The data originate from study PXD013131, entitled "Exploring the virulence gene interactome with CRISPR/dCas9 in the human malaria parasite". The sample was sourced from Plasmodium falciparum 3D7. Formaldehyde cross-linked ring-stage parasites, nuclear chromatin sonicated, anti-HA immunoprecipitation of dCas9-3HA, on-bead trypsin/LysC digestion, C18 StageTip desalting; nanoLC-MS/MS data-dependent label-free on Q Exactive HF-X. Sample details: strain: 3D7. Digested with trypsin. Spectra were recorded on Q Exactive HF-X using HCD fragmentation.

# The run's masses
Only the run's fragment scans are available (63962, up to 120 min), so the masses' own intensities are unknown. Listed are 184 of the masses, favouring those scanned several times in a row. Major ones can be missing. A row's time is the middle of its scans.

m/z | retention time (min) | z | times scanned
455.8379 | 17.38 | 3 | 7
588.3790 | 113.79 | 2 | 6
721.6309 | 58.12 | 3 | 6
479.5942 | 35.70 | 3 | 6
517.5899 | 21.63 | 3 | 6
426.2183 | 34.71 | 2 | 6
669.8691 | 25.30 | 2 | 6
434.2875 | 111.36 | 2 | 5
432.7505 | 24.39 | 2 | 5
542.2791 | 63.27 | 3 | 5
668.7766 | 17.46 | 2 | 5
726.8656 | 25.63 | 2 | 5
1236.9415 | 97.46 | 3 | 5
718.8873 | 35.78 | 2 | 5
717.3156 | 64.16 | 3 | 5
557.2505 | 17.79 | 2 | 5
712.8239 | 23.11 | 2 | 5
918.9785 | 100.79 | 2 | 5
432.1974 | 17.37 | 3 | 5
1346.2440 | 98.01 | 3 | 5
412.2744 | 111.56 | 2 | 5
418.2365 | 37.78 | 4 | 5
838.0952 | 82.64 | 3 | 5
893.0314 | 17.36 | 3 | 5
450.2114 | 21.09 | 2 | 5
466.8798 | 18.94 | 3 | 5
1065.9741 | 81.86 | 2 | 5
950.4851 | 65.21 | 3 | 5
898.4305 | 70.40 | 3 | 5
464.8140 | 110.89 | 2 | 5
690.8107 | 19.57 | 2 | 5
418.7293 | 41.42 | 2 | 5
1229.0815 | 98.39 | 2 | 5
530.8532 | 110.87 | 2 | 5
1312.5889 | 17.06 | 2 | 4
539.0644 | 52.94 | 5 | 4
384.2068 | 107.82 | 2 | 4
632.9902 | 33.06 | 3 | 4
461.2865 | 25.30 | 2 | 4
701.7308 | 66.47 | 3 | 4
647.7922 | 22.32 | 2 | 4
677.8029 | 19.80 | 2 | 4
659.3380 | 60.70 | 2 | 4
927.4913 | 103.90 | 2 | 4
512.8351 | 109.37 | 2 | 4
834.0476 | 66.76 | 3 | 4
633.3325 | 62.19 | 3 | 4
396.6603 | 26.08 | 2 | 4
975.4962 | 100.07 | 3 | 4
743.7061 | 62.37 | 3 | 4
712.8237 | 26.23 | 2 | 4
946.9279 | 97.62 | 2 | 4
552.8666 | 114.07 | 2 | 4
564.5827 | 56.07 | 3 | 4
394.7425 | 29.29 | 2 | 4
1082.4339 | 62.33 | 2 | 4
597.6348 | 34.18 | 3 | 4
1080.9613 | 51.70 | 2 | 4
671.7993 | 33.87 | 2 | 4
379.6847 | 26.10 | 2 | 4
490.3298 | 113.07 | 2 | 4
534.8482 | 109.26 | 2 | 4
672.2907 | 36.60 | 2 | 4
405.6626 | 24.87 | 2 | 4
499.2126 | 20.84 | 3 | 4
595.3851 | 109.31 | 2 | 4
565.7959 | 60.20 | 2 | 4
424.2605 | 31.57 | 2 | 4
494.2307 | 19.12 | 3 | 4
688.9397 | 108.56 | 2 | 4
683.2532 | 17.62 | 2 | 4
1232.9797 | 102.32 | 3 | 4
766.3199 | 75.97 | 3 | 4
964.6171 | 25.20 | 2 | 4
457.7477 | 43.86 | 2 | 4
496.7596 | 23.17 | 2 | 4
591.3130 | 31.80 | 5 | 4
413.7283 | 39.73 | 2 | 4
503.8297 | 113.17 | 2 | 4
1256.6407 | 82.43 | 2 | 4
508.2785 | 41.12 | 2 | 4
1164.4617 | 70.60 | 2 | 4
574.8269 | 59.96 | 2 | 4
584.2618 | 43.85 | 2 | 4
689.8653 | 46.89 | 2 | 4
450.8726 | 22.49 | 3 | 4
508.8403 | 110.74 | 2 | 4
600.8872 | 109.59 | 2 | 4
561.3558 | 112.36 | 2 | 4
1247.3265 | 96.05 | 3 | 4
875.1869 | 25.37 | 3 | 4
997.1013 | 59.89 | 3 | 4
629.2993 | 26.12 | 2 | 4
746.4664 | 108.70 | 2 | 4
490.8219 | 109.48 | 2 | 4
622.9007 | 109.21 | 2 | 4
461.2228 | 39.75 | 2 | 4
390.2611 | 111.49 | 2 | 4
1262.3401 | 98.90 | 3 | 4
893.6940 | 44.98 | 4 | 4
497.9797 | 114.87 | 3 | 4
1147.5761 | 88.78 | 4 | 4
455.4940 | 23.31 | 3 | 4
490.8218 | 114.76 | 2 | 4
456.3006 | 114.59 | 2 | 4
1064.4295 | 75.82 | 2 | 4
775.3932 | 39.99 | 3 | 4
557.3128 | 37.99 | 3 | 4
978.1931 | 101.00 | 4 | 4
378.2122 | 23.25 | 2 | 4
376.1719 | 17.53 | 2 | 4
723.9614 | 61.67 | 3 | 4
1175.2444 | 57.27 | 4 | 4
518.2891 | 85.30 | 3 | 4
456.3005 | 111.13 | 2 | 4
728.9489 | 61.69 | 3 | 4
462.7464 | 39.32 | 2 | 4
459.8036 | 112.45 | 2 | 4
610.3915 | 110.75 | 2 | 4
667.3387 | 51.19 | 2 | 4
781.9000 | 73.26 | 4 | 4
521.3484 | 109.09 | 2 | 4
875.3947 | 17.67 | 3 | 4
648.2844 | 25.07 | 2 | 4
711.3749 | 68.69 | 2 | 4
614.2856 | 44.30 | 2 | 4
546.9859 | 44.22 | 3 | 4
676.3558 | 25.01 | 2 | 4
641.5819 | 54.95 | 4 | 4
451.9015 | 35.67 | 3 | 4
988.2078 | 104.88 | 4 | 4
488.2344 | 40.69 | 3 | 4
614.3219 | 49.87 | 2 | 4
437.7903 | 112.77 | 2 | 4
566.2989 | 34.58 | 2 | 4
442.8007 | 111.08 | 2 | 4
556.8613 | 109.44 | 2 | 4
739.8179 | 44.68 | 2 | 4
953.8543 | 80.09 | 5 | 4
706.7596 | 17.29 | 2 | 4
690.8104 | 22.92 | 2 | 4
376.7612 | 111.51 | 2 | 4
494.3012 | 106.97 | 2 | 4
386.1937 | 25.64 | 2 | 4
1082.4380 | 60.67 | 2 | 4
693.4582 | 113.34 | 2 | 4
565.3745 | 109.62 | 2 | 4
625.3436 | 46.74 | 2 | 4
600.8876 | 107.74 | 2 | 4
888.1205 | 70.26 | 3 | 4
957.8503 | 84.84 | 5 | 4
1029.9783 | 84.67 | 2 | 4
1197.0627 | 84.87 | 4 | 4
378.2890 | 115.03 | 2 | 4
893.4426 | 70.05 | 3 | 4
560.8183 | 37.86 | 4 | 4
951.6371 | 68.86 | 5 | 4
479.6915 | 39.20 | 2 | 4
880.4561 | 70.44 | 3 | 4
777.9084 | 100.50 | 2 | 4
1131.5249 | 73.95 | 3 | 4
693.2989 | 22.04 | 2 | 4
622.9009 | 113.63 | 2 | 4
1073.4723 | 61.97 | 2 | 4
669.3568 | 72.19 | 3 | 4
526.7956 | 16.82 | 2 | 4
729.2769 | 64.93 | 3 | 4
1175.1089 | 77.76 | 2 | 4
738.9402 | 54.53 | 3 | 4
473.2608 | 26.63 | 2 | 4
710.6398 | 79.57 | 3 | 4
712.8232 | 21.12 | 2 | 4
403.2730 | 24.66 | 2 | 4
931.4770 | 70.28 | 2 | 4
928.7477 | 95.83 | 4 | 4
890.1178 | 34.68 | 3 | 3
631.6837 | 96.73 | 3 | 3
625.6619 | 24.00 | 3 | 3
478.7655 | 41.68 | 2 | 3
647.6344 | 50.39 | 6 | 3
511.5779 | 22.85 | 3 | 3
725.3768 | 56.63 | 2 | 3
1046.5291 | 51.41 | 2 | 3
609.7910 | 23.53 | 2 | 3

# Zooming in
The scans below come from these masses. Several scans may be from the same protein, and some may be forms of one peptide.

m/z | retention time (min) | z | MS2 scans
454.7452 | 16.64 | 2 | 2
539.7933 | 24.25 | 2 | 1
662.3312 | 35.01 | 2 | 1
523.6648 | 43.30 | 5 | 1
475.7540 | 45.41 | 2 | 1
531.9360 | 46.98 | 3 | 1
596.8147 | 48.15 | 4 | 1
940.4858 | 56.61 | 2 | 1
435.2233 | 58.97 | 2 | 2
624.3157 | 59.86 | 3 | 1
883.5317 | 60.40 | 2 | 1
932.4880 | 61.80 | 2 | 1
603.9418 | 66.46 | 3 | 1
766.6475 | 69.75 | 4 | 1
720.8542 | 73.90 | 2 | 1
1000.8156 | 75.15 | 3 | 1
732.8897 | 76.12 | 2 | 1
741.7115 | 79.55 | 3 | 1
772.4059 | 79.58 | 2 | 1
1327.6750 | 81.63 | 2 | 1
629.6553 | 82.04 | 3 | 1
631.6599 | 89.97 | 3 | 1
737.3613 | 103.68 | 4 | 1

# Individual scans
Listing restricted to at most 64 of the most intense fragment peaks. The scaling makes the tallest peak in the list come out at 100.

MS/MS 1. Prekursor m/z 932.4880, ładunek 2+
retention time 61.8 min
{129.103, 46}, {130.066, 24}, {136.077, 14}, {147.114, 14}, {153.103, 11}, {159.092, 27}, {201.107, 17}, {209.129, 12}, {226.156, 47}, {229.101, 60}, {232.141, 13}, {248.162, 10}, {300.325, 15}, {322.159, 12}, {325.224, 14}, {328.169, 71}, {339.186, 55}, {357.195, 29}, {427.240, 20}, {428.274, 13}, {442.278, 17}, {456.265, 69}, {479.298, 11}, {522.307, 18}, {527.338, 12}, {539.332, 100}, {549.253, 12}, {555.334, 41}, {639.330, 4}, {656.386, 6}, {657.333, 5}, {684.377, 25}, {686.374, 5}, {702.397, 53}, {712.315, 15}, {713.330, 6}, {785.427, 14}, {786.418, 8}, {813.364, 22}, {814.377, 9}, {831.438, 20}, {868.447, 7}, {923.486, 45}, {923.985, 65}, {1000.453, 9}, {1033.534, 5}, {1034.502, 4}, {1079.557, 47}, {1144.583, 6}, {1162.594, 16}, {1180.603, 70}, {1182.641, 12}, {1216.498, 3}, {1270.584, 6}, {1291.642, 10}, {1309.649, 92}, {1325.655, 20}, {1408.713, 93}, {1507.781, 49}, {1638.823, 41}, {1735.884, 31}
Explained peaks:
- 539.332: y5
- 1408.713: y12
- 1309.649: y11
- 328.169: PMV internal
- 1180.603: y10
- 456.265: b4
- 923.985: p-NH3²⁺
- 229.101: PM internal
- 339.186: b3-H2O
- 702.397: y6
- 1507.781: y13
- 226.156: b2
- 1079.557: y9
- 923.486: p-H2O²⁺
- 1638.823: y14
- 555.334: b5
- 1735.884: y15
- 357.195: b3
- 684.377: b6
- 1325.655: b11
- 427.240: PMVV internal
- 831.438: y7
- 522.307: y5-NH3
- 442.278: y4
- 201.107: PM-CO internal
- 1162.594: b10
- 136.077: Imm-Y
- 785.427: b7
- 428.274: a4
- 232.141: y2
- 527.338: a5
- 209.129: b2-NH3
- 1291.642: y11-H2O
- 868.447: y15²⁺
- 1144.583: b10-H2O
- 656.386: a6
- 1033.534: b9
- 657.333: PMVVET internal
Shortlist:
1. KPMVVETFTEYPPLGR, probability 0.99

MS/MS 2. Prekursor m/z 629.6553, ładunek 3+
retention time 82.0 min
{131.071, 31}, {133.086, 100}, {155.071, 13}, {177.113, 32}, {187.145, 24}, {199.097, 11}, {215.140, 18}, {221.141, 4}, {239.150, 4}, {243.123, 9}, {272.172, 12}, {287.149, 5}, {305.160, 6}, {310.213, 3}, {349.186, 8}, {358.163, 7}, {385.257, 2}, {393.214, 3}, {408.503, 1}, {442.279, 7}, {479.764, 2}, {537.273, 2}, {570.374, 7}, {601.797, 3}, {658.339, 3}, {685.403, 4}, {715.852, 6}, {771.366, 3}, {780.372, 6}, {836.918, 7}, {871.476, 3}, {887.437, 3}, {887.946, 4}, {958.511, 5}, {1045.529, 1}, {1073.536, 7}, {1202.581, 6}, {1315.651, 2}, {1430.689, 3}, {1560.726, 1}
Explained peaks:
- 187.145: a2
- 215.140: b2
- 272.172: y2
- 442.279: y4
- 570.374: y5
- 358.163: LED internal
- 836.918: y14²⁺
- 1073.536: y9
- 780.372: y13²⁺
- 715.852: y12²⁺
- 958.511: y8
- 685.403: y6
- 887.946: y15²⁺ isotope
- 310.213: b3-H2O
- 658.339: y11²⁺
- 871.476: y7
- 771.366: y13-H2O²⁺
- 887.437: y15²⁺
- 601.797: y10²⁺
- 1430.689: y12
- 479.764: y8²⁺
- 385.257: y3
- 1315.651: y11
- 537.273: y9²⁺
Shortlist:
1. ITLEDLEDSWDKGIPR, probability 0.99

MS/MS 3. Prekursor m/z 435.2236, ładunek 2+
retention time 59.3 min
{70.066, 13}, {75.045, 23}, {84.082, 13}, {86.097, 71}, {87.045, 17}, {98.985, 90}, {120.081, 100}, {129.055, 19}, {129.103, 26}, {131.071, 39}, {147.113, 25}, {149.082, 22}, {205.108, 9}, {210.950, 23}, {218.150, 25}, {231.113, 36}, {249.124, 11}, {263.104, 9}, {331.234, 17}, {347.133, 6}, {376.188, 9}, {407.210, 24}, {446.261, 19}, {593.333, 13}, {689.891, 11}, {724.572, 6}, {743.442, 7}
Explained peaks:
- 120.081: Imm-F
- 86.097: Imm-L/I
- 129.103: y1-H2O
- 218.150: y2
- 147.113: y1
- 446.261: y4
- 331.234: y3
- 84.082: Imm-K-NH3
- 593.333: y5
- 249.124: a2
- 263.104: FD internal
- 376.188: FDL internal
Shortlist:
1. EFFDLAK, probability 0.95

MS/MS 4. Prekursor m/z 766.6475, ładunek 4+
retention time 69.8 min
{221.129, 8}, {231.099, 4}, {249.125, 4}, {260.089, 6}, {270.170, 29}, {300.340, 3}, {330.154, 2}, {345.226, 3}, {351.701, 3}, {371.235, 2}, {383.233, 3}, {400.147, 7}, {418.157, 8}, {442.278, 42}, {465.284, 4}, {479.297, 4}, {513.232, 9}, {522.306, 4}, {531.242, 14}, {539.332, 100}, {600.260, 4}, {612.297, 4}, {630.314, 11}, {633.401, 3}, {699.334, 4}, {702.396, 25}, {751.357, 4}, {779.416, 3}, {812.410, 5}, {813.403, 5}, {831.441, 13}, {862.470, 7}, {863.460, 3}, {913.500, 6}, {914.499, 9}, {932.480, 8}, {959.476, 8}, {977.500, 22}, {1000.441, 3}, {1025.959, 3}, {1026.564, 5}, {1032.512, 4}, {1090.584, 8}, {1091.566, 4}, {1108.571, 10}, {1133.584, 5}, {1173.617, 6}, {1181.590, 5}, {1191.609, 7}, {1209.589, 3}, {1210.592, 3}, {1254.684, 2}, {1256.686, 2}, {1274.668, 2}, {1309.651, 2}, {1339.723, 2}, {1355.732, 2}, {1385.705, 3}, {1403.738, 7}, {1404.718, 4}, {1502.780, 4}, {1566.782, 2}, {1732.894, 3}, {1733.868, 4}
Against scan 1, the neutral mass is about 1199.60 Da heavier. Shared peaks include scan 1's y4, y5, y6, y7 and y11.
Explained peaks:
- 539.332: y5
- 442.278: y4
- 270.170: y5²⁺
- 702.396: y6
- 531.242: b6
- 831.441: y7
- 630.314: b7
- 1108.571: b21-NH3²⁺
- 513.232: b6-H2O
- 221.129: TF-CO internal
- 959.476: b10
- 418.157: b5
- 932.480: y8
- 400.147: b5-H2O
- 260.089: b3
- 812.410: b9-H2O
- 1181.590: b22²⁺
- 522.306: y5-NH3
- 231.099: ET internal
- 699.334: b8-H2O
- 1733.868: y15-H2O
- 612.297: b7-H2O
- 249.125: TF internal
- 345.226: y3
- 351.701: y6²⁺
- 1309.651: y11
Shortlist:
1. SGDSALVSLEPKKPM(ox)VVETFTEYPPLGR, probability 0.90

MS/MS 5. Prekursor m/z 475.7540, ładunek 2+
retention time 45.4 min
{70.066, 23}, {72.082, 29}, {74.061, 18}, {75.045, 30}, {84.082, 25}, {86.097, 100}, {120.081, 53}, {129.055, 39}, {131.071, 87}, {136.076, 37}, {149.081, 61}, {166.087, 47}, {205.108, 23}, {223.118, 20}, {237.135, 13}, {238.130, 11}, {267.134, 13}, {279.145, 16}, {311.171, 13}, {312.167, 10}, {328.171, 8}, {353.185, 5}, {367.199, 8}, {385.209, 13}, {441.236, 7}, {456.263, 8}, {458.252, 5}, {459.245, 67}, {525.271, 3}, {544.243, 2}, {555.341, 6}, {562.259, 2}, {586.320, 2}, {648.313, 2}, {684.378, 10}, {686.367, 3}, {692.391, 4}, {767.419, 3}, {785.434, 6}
Relative to scan 1, this peptide measures about 913.47 Da lighter. Recurring here: that scan's b4, b5, b6 and b7. Moved by the same mass: scan 1's y9 to 166.087 (y1 here), y10 to 267.134 (y2 here).
Explained peaks:
- 120.081: Imm-F
- 166.087: y1
- 72.082: Imm-V
- 84.082: Imm-K-NH3
- 70.066: Imm-P
- 74.061: Imm-T
- 267.134: y2
- 684.378: b6
- 456.263: b4
- 328.171: PMV internal
- 555.341: b5
- 785.434: b7
- 767.419: b7-H2O
Shortlist:
1. KPMVVETF, probability 0.65

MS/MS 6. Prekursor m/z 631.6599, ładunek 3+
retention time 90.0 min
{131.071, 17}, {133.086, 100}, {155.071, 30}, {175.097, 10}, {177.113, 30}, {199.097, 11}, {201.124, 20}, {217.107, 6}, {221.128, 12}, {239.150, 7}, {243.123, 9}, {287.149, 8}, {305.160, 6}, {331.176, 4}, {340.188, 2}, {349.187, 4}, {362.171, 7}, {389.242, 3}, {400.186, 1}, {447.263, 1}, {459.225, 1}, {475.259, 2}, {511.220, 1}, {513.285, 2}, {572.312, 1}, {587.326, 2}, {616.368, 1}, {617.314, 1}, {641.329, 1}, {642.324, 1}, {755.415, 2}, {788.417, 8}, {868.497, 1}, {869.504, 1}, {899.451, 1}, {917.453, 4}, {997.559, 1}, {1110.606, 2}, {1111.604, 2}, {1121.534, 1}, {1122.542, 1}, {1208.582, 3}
Explained peaks:
- 788.417: y7
- 362.171: b3
- 917.453: y8
- 1208.582: y11
- 389.242: y3
- 475.259: b4
- 572.312: b5
- 899.451: y8-H2O
- 447.263: a4
- 616.368: y5
- 1122.542: y10 isotope
- 459.225: y8²⁺
- 1121.534: y10
Shortlist:
1. VDFIPISGFEGDNLIEK, probability 0.90

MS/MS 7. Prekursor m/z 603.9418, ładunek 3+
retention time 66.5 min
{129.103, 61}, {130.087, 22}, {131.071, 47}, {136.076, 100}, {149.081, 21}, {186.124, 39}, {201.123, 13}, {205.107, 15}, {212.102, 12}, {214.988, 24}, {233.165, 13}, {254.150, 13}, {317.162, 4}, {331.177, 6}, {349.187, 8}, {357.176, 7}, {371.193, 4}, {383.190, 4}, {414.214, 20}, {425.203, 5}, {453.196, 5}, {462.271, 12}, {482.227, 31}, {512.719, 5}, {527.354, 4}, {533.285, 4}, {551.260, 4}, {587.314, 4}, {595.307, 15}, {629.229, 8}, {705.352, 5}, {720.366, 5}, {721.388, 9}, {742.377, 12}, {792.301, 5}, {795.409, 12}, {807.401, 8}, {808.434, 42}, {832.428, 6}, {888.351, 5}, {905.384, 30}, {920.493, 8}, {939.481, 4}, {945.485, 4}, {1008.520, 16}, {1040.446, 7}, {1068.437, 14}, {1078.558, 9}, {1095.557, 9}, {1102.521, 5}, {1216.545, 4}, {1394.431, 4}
Explained peaks:
- 136.076: Imm-Y
- 482.227: y4
- 905.384: b7
- 414.214: b3
- 595.307: y5
- 1068.437: b8
- 742.377: y6
- 462.271: IGKY internal
- 349.187: GKY internal
- 1040.446: a8
- 425.203: y3
- 888.351: b7-NH3
- 453.196: b7²⁺
Shortlist:
1. IYHFDNDYFIGKYD, probability 0.90

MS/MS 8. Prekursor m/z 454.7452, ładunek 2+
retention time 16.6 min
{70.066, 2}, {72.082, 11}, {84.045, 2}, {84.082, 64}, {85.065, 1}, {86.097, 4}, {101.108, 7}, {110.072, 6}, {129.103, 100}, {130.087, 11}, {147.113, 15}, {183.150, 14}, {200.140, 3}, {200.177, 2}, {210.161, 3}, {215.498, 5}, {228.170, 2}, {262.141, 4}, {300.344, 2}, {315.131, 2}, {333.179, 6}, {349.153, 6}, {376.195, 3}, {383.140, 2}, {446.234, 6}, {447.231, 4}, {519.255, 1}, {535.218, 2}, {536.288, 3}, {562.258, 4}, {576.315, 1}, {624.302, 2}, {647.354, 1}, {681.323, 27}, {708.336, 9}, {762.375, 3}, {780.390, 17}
Explained peaks:
- 129.103: y1-H2O
- 84.082: Imm-K-NH3
- 681.323: y6
- 780.390: y7
- 147.113: y1
- 72.082: Imm-V
- 130.087: y1-NH3
- 101.108: a1
- 446.234: p-NH3²⁺
- 333.179: y3
- 349.153: GYQ internal
- 262.141: y2
- 762.375: b7
- 210.161: b2-H2O
- 200.177: a2
- 315.131: QAD internal
- 228.170: b2
- 624.302: y5
- 84.045: Imm-Q-NH3
- 576.315: b5
- 647.354: b6
Shortlist:
1. KVGYQADK, probability 0.99

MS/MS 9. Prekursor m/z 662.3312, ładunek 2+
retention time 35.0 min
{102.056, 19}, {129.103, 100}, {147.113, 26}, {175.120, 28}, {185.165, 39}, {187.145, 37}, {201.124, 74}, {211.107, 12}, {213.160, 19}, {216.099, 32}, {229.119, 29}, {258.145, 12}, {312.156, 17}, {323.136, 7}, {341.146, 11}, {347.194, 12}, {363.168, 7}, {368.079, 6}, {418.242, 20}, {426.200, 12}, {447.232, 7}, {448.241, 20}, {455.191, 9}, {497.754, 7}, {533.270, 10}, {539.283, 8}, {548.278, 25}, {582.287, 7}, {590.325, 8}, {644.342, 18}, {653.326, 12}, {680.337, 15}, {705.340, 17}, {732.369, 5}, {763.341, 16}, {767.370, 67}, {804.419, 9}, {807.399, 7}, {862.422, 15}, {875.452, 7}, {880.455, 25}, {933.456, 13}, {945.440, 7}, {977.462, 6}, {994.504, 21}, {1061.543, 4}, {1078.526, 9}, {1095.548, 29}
Explained peaks:
- 201.124: a2
- 767.370: y6
- 216.099: TN internal
- 1095.548: y9
- 229.119: b2
- 175.120: y1
- 548.278: y9²⁺
- 880.455: y7
- 994.504: y8
- 418.242: y3
- 102.056: a1
- 312.156: b3-H2O
- 680.337: y5
- 211.107: b2-H2O
- 426.200: b4-H2O
- 653.326: p-H2O²⁺
- 533.270: y4
- 1078.526: y9-NH3
- 539.283: b5-H2O
- 497.754: y8²⁺
Shortlist:
1. EVTNLSFDKDR, probability 0.99

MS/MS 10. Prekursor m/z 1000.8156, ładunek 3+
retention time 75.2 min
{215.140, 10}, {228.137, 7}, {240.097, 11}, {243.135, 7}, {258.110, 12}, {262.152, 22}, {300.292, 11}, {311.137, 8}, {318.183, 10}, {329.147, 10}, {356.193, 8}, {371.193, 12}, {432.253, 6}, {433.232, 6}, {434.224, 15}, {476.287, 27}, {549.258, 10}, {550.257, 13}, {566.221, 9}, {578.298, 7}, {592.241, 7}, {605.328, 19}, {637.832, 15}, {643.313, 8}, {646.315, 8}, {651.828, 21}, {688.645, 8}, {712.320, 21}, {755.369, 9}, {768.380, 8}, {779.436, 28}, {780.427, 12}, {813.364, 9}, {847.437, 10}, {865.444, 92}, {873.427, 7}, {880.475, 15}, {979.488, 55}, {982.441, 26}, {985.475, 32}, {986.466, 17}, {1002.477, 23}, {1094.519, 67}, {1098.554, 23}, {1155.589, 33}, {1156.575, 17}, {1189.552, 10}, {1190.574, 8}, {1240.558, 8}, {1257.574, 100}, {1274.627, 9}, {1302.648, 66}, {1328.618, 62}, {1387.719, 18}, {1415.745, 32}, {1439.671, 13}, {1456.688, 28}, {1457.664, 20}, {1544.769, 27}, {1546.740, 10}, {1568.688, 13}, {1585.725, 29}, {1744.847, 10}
Explained peaks:
- 1257.574: y10
- 865.444: y7
- 1094.519: y9
- 1302.648: b11
- 1328.618: y11
- 979.488: y8
- 1155.589: b10
- 1415.745: b12
- 985.475: b8
- 1585.725: y13
- 1456.688: y12
- 476.287: y4
- 1544.769: b13
- 1002.477: b17-H2O²⁺
- 1098.554: b9
- 262.152: y2
- 651.828: b11²⁺
- 605.328: y5
- 1439.671: y12-NH3
- 1568.688: y13-NH3
- 371.193: IEQ internal
- 258.110: EQ internal
- 240.097: EQ-H2O internal
- 318.183: LGF internal
- 215.140: TL internal
- 847.437: y7-H2O
- 1189.552: b20-H2O²⁺
- 329.147: EQA internal
- 643.313: b11-NH3²⁺
- 311.137: EQA-H2O internal
- 768.380: y6
- 1240.558: y10-NH3
- 356.193: b3
- 578.298: b10²⁺
- 243.135: EL internal
- 228.137: b2
- 433.232: y7²⁺
Shortlist:
1. LNQSQREELGFIEQAYDNPYETLSR, probability 0.99

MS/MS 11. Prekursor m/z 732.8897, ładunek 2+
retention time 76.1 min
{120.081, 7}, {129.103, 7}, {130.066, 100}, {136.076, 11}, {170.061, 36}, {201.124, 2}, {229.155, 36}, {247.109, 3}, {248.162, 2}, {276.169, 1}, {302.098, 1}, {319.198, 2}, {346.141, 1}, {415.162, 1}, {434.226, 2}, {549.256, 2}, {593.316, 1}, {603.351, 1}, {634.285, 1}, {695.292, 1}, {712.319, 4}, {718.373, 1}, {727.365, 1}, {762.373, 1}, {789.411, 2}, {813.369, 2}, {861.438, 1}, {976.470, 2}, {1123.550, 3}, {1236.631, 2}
Explained peaks:
- 229.155: y2
- 136.076: Imm-Y
- 120.081: Imm-F
- 129.103: a2
- 1123.550: b10
- 1236.631: b11
- 976.470: b9
- 762.373: b7
- 634.285: b6
- 861.438: b8
Shortlist:
1. VGYQADKVDFIPI, probability 0.99

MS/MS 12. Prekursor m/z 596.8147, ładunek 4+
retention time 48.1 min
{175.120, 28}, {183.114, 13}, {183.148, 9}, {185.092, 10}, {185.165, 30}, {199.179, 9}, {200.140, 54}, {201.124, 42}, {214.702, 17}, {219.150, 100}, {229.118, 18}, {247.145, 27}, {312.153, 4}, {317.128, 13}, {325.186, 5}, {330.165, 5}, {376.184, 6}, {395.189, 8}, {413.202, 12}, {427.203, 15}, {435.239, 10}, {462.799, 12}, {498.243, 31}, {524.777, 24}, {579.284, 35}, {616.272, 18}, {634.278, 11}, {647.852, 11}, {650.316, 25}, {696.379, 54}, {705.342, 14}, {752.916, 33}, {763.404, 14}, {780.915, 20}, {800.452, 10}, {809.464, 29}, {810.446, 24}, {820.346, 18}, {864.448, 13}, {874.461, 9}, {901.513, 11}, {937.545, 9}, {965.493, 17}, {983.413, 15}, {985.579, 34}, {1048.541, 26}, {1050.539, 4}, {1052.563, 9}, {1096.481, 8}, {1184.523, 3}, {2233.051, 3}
Explained peaks:
- 219.150: a2
- 696.379: y6
- 752.916: y13²⁺
- 498.243: y4
- 809.464: y7
- 175.120: y1
- 247.145: b2
- 427.203: y3
- 647.852: y11²⁺
- 937.545: y8
- 874.461: y15²⁺
- 376.184: b3
- 325.186: PLN internal
Shortlist:
1. FVEFNKDPLNQDKIVVAHDR, probability 0.99

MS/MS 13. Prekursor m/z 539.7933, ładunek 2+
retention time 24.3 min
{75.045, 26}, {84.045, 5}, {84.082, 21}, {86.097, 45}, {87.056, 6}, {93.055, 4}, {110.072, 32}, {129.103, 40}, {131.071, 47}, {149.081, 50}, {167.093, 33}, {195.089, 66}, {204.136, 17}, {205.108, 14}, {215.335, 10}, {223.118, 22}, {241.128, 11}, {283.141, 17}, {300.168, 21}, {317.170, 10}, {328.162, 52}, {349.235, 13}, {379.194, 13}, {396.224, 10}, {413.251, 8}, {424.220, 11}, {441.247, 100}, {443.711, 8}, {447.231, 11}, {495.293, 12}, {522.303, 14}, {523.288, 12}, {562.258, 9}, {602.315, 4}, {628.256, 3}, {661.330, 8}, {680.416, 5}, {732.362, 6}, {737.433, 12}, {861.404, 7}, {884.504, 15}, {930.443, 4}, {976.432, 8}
Explained peaks:
- 195.089: b2
- 86.097: Imm-L/I
- 129.103: y1-H2O
- 167.093: a2
- 110.072: Imm-H
- 84.082: Imm-K-NH3
- 884.504: y8
- 737.433: y7
- 732.362: b7
- 680.416: y6
Shortlist:
1. GHFGPVHSIK, probability 0.90

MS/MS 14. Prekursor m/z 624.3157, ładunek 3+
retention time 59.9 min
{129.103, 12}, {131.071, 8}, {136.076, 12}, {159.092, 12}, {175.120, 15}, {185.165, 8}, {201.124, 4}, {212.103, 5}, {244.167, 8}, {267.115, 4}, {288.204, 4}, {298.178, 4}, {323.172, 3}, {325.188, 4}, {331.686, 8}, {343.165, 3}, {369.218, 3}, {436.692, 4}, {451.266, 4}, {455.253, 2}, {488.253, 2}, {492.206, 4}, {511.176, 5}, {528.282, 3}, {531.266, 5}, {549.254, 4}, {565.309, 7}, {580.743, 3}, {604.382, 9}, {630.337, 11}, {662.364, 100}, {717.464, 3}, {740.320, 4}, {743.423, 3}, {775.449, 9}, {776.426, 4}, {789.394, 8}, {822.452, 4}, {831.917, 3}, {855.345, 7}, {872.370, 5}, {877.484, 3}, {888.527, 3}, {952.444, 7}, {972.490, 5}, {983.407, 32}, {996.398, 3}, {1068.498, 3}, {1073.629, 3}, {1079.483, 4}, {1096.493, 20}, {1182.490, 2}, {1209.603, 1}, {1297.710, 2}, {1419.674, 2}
Explained peaks:
- 662.364: y5
- 983.407: b9
- 1096.493: b10
- 175.120: y1
- 136.076: Imm-Y
- 775.449: y6
- 331.686: y5²⁺
- 565.309: y4
- 855.345: b8
- 212.103: PN internal
- 511.176: HEED internal
- 492.206: b9²⁺
- 325.188: IPN internal
- 201.124: LS internal
- 740.320: b7
- 451.266: y3
- 1068.498: a10
- 323.172: y5-NH3²⁺
- 888.527: y7
- 488.253: PNLY internal
Shortlist:
1. SGLSHEEDQLIPNLYR, probability 0.98

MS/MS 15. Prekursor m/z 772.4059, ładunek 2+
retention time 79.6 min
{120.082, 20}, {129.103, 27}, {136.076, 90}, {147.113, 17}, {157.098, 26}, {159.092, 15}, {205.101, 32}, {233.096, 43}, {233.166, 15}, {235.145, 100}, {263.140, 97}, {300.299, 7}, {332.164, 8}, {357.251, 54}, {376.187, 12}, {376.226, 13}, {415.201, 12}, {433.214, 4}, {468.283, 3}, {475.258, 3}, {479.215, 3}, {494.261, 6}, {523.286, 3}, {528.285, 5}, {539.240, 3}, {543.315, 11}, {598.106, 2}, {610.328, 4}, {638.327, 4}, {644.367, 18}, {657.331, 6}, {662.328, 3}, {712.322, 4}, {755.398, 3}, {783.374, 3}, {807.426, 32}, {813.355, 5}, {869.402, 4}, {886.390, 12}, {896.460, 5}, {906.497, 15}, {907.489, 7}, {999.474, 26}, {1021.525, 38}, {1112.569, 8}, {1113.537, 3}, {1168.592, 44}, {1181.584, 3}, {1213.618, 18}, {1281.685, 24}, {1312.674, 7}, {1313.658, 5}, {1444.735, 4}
Explained peaks:
- 235.145: a2
- 263.140: b2
- 136.076: Imm-Y
- 357.251: y3
- 1168.592: y10
- 1021.525: y9
- 807.426: y7
- 129.103: y1-H2O
- 1281.685: y11
- 120.082: Imm-F
- 644.367: y6
- 147.113: y1
- 906.497: y8
- 376.226: b3
- 376.187: LFD internal
- 543.315: y5
- 638.327: b5
- 610.328: a5
- 1444.735: y12
- 468.283: y4-H2O
- 475.258: LFDV internal
- 479.215: DVYT internal
Shortlist:
1. VYLFDVYTGEPLK, probability 0.99
Another precursor seems to contribute: TMVTIINDYFEAK [z=2] - b2 233.096, b3 332.164, b4 433.214, y4 494.261, y5 657.331, y9 1112.569, y10 1213.618

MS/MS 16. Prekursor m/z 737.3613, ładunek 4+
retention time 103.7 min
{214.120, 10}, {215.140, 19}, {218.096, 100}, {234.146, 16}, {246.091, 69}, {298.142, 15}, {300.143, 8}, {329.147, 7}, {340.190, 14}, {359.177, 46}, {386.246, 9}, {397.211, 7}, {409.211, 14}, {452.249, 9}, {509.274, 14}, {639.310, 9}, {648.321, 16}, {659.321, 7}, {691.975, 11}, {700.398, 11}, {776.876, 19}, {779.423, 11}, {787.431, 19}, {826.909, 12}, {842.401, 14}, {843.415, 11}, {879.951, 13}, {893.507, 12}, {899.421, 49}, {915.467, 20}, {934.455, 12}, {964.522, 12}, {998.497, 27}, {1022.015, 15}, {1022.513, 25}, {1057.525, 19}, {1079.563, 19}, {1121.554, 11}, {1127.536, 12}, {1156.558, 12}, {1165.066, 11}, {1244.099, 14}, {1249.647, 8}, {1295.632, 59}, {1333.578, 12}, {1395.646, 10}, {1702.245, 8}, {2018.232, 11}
Explained peaks:
- 218.096: a2
- 246.091: b2
- 1295.632: y13
- 899.421: y9
- 359.177: b3
- 998.497: y10
- 1022.513: y20²⁺ isotope
- 1057.525: y21²⁺
- 215.140: IT internal
- 234.146: y2
- 648.321: y13²⁺
- 1022.015: y20²⁺
- 298.142: PAE internal
- 509.274: y5
- 1244.099: y25²⁺
- 842.401: y8
- 1156.558: y23-NH3²⁺
- 1127.536: y11
- 1165.066: y23²⁺
- 1121.554: y22²⁺
- 214.120: VGG internal
- 452.249: y4
- 639.310: y13-H2O²⁺
- 397.211: VPAE internal
Shortlist:
1. NMITGTSQADVALLVVPAEVGGFEGAFSK and a calcium ion in place of two protons (+37.947 Da), position not fixed by the fragments, probability 0.90

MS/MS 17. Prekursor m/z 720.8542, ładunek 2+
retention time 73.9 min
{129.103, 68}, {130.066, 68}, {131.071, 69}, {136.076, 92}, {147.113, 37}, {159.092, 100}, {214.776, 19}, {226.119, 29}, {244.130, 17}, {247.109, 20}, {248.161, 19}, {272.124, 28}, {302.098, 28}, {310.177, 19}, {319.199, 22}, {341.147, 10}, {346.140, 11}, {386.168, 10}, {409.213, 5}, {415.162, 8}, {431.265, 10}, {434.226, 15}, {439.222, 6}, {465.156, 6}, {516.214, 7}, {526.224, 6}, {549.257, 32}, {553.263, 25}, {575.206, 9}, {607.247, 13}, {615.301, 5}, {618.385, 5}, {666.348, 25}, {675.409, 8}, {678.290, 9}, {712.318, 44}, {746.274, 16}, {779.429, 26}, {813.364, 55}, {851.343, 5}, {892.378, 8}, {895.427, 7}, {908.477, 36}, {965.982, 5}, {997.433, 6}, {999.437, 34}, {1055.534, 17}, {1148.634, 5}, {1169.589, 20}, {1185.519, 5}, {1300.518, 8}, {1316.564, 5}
Explained peaks:
- 136.076: Imm-Y
- 129.103: y1-H2O
- 147.113: y1
- 908.477: y7
- 272.124: b3
- 779.429: y6
- 666.348: y5
- 553.263: y4
- 1169.589: y9
- 310.177: y2
- 1055.534: y8
- 244.130: a3
- 386.168: b4
- 516.214: b5-NH3
- 439.222: y3
Shortlist:
1. DGVNFEIINEYK, probability 0.99

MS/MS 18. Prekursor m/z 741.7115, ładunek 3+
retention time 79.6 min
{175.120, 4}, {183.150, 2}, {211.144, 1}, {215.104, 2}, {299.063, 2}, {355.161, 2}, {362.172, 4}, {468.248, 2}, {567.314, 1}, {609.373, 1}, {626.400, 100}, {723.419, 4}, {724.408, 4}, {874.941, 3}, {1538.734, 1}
Explained peaks:
- 362.172: b3
- 874.941: y16²⁺
- 215.104: b2
- 1538.734: y14
Shortlist:
1. VDFIPISGFEGDNLIEKSDK, probability 0.60

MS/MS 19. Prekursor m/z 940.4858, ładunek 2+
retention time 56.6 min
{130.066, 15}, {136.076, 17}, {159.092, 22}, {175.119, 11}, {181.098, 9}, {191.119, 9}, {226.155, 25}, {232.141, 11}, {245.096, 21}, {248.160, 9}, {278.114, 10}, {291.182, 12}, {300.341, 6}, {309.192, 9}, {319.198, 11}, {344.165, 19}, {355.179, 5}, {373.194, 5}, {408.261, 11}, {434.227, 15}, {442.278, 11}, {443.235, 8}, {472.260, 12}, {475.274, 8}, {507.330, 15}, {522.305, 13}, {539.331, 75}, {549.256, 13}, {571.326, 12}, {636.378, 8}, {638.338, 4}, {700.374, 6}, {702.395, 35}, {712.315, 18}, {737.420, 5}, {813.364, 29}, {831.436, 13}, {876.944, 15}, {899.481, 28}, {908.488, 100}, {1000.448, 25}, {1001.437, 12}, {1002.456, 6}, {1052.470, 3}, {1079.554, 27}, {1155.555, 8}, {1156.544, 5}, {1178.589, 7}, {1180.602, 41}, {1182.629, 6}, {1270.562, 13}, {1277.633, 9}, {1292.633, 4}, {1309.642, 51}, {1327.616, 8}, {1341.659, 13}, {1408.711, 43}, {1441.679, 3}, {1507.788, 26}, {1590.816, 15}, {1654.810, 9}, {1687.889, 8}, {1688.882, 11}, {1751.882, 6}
Compared with scan 1, the neutral mass is about 16.00 Da heavier. The peaks in common include scan 1's y5, y6, y7, y9, y10, y11, y12 and y13. Moved by the same mass: that scan's b3 to 373.194, b4 to 472.260, b5 to 571.326, b6 to 700.374, b10 to 1178.589.
Explained peaks:
- 908.488: p-CH4SO²⁺
- 539.331: y5
- 1309.642: y11
- 1408.711: y12
- 1180.602: y10
- 702.395: y6
- 1079.554: y9
- 1507.788: y13
- 226.155: b2
- 245.096: PM(ox) internal
- 344.165: PM(ox)V internal
- 136.076: Imm-Y
- 1590.816: y14-CH4SO
- 507.330: b5-CH4SO
- 1341.659: b11
- 522.305: y5-NH3
- 831.436: y7
- 472.260: b4
- 571.326: b5
- 442.278: y4
- 232.141: y2
- 408.261: b4-CH4SO
- 175.119: y1
- 1654.810: y14
- 309.192: b3-CH4SO
- 443.235: PM(ox)VV internal
- 1178.589: b10
- 1751.882: y15
- 700.374: b6
- 373.194: b3
- 737.420: b7-CH4SO
- 355.179: b3-H2O
- 1292.633: y11-NH3
Shortlist:
1. KPM(ox)VVETFTEYPPLGR, probability 0.99

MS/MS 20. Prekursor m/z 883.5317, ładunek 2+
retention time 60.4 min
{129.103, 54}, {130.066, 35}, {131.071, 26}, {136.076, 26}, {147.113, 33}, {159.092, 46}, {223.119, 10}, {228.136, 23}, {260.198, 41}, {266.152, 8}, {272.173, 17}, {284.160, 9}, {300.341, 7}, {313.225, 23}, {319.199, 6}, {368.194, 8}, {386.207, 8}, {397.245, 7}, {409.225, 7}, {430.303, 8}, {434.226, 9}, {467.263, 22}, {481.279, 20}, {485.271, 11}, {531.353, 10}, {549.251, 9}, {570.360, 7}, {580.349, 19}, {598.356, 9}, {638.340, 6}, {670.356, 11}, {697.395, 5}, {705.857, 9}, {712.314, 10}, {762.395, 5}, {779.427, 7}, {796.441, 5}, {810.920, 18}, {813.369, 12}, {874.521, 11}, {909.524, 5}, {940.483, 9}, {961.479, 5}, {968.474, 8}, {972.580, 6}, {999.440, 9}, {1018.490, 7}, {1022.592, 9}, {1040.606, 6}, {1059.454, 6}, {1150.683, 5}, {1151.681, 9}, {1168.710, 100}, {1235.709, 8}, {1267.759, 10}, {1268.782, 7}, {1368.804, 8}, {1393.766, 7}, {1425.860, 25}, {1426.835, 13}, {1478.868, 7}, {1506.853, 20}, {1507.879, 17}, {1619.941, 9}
Explained peaks:
- 1168.710: y11
- 129.103: y1-H2O
- 260.198: y2
- 147.113: y1
- 1425.860: y14
- 228.136: b3
- 1506.853: b16
- 481.279: b6-H2O
- 580.349: b7-H2O
- 874.521: p-H2O²⁺
- 1267.759: y12
- 531.353: y5
- 1619.941: b17
- 1151.681: y11-NH3
- 598.356: b7
- 430.303: y4
- 1368.804: y13
- 1235.709: b13
- 1393.766: b15
- 570.360: a7
- 1478.868: a16
- 397.245: TVPV internal
- 972.580: y9
- 697.395: b15²⁺
- 1150.683: y11-H2O
Shortlist:
1. IGGIGTVPVGRVETGILK, probability 0.99

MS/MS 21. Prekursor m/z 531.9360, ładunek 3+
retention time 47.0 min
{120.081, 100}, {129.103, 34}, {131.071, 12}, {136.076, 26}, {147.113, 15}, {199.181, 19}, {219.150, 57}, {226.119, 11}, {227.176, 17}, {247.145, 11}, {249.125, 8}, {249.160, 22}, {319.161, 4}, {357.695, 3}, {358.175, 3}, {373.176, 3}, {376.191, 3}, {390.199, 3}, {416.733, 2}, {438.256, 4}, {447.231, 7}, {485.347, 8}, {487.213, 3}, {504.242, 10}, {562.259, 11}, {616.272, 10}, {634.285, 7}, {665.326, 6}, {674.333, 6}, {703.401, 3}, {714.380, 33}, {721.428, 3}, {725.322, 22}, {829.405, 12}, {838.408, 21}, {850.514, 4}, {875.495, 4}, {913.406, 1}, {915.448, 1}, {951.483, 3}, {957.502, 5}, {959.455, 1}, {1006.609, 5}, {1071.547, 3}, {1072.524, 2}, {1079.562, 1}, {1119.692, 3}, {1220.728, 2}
Compared with scan 12, this peptide measures about 790.44 Da lighter. The peaks in common include scan 12's b2 and b3. Shifted by that mass, divided by the ion's charge: scan 12's y13²⁺ to 357.695 (y6²⁺ here).
Explained peaks:
- 120.081: Imm-F
- 219.150: a2
- 129.103: y1-H2O
- 714.380: y6
- 147.113: y1
- 829.405: y7
- 247.145: b2
- 504.242: y4
- 674.333: y11²⁺
- 665.326: y11-H2O²⁺
- 957.502: y8
- 1071.547: y9
- 390.199: y3
- 376.191: b3
- 373.176: y3-NH3
- 487.213: y4-NH3
- 357.695: y6²⁺
- 358.175: b3-H2O
Shortlist:
1. FVEFNKDPLNQDK, probability 0.99

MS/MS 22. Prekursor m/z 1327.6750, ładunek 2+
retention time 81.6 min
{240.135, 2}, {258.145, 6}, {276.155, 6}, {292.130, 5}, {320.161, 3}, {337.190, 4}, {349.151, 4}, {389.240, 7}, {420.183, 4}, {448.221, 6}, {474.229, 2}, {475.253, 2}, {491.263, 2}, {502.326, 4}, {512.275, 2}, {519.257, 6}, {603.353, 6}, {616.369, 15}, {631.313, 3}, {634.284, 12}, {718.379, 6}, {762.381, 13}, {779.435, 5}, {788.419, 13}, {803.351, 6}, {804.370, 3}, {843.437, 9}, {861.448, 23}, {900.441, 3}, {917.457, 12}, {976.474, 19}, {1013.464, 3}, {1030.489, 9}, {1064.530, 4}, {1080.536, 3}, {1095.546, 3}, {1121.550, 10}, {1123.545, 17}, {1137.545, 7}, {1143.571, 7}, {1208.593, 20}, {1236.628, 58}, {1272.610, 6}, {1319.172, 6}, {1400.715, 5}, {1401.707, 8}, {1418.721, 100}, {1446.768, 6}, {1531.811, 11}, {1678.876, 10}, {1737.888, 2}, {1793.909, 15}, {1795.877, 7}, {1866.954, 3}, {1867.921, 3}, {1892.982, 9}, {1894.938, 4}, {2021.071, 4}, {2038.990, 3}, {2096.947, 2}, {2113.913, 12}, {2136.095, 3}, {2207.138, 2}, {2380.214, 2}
Against scan 6, this peptide measures about 761.38 Da heavier. Shared peaks include scan 6's y3, y5, y7, y8, y10 and y11. Moved by the same mass: scan 6's b3 to 1123.545 (b10 here), b4 to 1236.628 (b11 here).
Explained peaks:
- 1418.721: y13
- 1236.628: b11
- 861.448: b8
- 1208.593: y11
- 976.474: b9
- 1123.545: b10
- 1793.909: y16
- 616.369: y5
- 788.419: y7
- 762.381: b7
- 917.457: y8
- 634.284: b6
- 1531.811: y14
- 1121.550: y10
- 1678.876: y15
- 1892.982: y17
- 843.437: b8-H2O
- 1401.707: y13-NH3
- 389.240: y3
- 1446.768: b13
- 448.221: b4
- 276.155: y2
- 519.257: b5
- 258.145: y2-H2O
- 1319.172: p-NH3²⁺
- 1400.715: y13-H2O
- 292.130: YQ internal
- 349.151: GYQ internal
- 502.326: y4
- 2021.071: y18
- 1064.530: y9
- 2038.990: b19
- 1095.546: y20-NH3²⁺
- 1866.954: b17
- 900.441: y8-NH3
- 631.313: PISGFE internal
- 2136.095: y19
- 320.161: b3
- 491.263: a5
- 2207.138: y20
- 1737.888: b16
Shortlist:
1. VGYQADKVDFIPISGFEGDNLIEK, probability 0.99

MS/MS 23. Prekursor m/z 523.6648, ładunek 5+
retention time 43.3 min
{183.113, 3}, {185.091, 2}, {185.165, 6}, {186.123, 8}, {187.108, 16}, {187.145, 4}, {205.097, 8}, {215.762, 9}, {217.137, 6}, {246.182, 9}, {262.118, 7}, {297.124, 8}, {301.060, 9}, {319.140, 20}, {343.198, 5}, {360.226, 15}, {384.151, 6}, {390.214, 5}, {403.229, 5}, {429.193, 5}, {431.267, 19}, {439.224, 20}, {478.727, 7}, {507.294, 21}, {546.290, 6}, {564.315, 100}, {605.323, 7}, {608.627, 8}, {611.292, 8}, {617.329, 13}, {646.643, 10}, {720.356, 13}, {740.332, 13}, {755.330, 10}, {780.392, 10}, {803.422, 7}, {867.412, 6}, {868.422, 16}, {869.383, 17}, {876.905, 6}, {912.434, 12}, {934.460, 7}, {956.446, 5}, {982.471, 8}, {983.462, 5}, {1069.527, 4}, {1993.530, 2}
Explained peaks:
- 564.315: y5
- 507.294: y4
- 319.140: GFN internal
- 187.108: b2
- 360.226: y3
- 912.434: b16²⁺
- 646.643: b17³⁺
- 246.182: y2
- 205.097: GF internal
- 608.627: b16³⁺
- 262.118: FN internal
- 478.727: b8²⁺
- 384.151: PGDN internal
- 343.198: y3-NH3
- 956.446: b8
- 429.193: b7²⁺
- 1069.527: b9
Shortlist:
1. SVEM(ox)HKEVLEEARPGDNIGFNVK, probability 0.90

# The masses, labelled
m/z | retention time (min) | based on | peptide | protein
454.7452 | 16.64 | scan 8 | KVGYQADK | Elongation factor 1-alpha (Q8I0P6)
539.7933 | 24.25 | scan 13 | GHFGPVHSIK | Eukaryotic translation initiation factor 3 subunit I (Q8IBT2)
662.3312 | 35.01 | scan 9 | EVTNLSFDKDR | Eukaryotic translation initiation factor 3 subunit I (Q8IBT2)
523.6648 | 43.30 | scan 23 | SVEM(ox)HKEVLEEARPGDNIGFNVK | Elongation factor 1-alpha (Q8I0P6)
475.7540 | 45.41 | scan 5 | KPMVVETF (uncertain) | Elongation factor 1-alpha (Q8I0P6), if the peptide is right
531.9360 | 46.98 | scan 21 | FVEFNKDPLNQDK | Eukaryotic translation initiation factor 3 subunit I (Q8IBT2)
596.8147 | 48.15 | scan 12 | FVEFNKDPLNQDKIVVAHDR | Eukaryotic translation initiation factor 3 subunit I (Q8IBT2)
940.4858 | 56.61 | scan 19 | KPM(ox)VVETFTEYPPLGR | Elongation factor 1-alpha (Q8I0P6)
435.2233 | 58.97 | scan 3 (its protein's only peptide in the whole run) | EFFDLAK | AP-4 complex subunit epsilon, putative (Q8I3A8) (rests on one peptide)
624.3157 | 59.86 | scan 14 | SGLSHEEDQLIPNLYR | Pre-mRNA-processing-splicing factor 8, putative (Q8I1X5)
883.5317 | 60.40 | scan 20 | IGGIGTVPVGRVETGILK | Elongation factor 1-alpha (Q8I0P6)
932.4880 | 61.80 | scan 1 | KPMVVETFTEYPPLGR | Elongation factor 1-alpha (Q8I0P6)
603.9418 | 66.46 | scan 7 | IYHFDNDYFIGKYD | Eukaryotic translation initiation factor 3 subunit I (Q8IBT2)
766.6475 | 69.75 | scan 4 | SGDSALVSLEPKKPM(ox)VVETFTEYPPLGR | Elongation factor 1-alpha (Q8I0P6)
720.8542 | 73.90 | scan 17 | DGVNFEIINEYK | Eukaryotic translation initiation factor 3 subunit I (Q8IBT2)
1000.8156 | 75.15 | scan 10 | LNQSQREELGFIEQAYDNPYETLSR | Pre-mRNA-processing-splicing factor 8, putative (Q8I1X5)
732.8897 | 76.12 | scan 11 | VGYQADKVDFIPI | Elongation factor 1-alpha (Q8I0P6)
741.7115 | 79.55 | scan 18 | VDFIPISGFEGDNLIEKSDK (uncertain) | Elongation factor 1-alpha (Q8I0P6), if the peptide is right
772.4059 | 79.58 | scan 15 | VYLFDVYTGEPLK | Eukaryotic translation initiation factor 3 subunit I (Q8IBT2)
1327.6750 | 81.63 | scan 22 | VGYQADKVDFIPISGFEGDNLIEK | Elongation factor 1-alpha (Q8I0P6)
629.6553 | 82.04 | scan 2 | ITLEDLEDSWDKGIPR | Pre-mRNA-processing-splicing factor 8, putative (Q8I1X5)
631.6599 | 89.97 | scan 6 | VDFIPISGFEGDNLIEK | Elongation factor 1-alpha (Q8I0P6)
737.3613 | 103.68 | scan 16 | NMITGTSQADVALLVVPAEVGGFEGAFSK with a calcium ion in place of two protons (+37.947 Da) (unlocalised) | Elongation factor 1-alpha (Q8I0P6)

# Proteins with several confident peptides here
- Scans 1, 4, 6, 8, 11, 16, 19, 20, 22 and 23: 9 peptides of Elongation factor 1-alpha (PF3D7_1357000, Q8I0P6). These scans cover residues 101-129, 178-202, 242-259, 277-299 and 382-409 of its 443 residues. Scans 5 and 18 may belong here too.
- Scans 2, 10 and 14: 3 peptides of Pre-mRNA-processing-splicing factor 8, putative (PF3D7_0405400, Q8I1X5). These scans cover residues 1403-1427, 2011-2026 and 2059-2074 of its 3136 residues.
- Scans 7, 9, 12, 13, 15, 17 and 21: 7 peptides of Eukaryotic translation initiation factor 3 subunit I (PF3D7_0716800, Q8IBT2). These scans cover residues 75-87, 97-116, 186-196, 212-223, 286-295 and 314-327 of its 327 residues.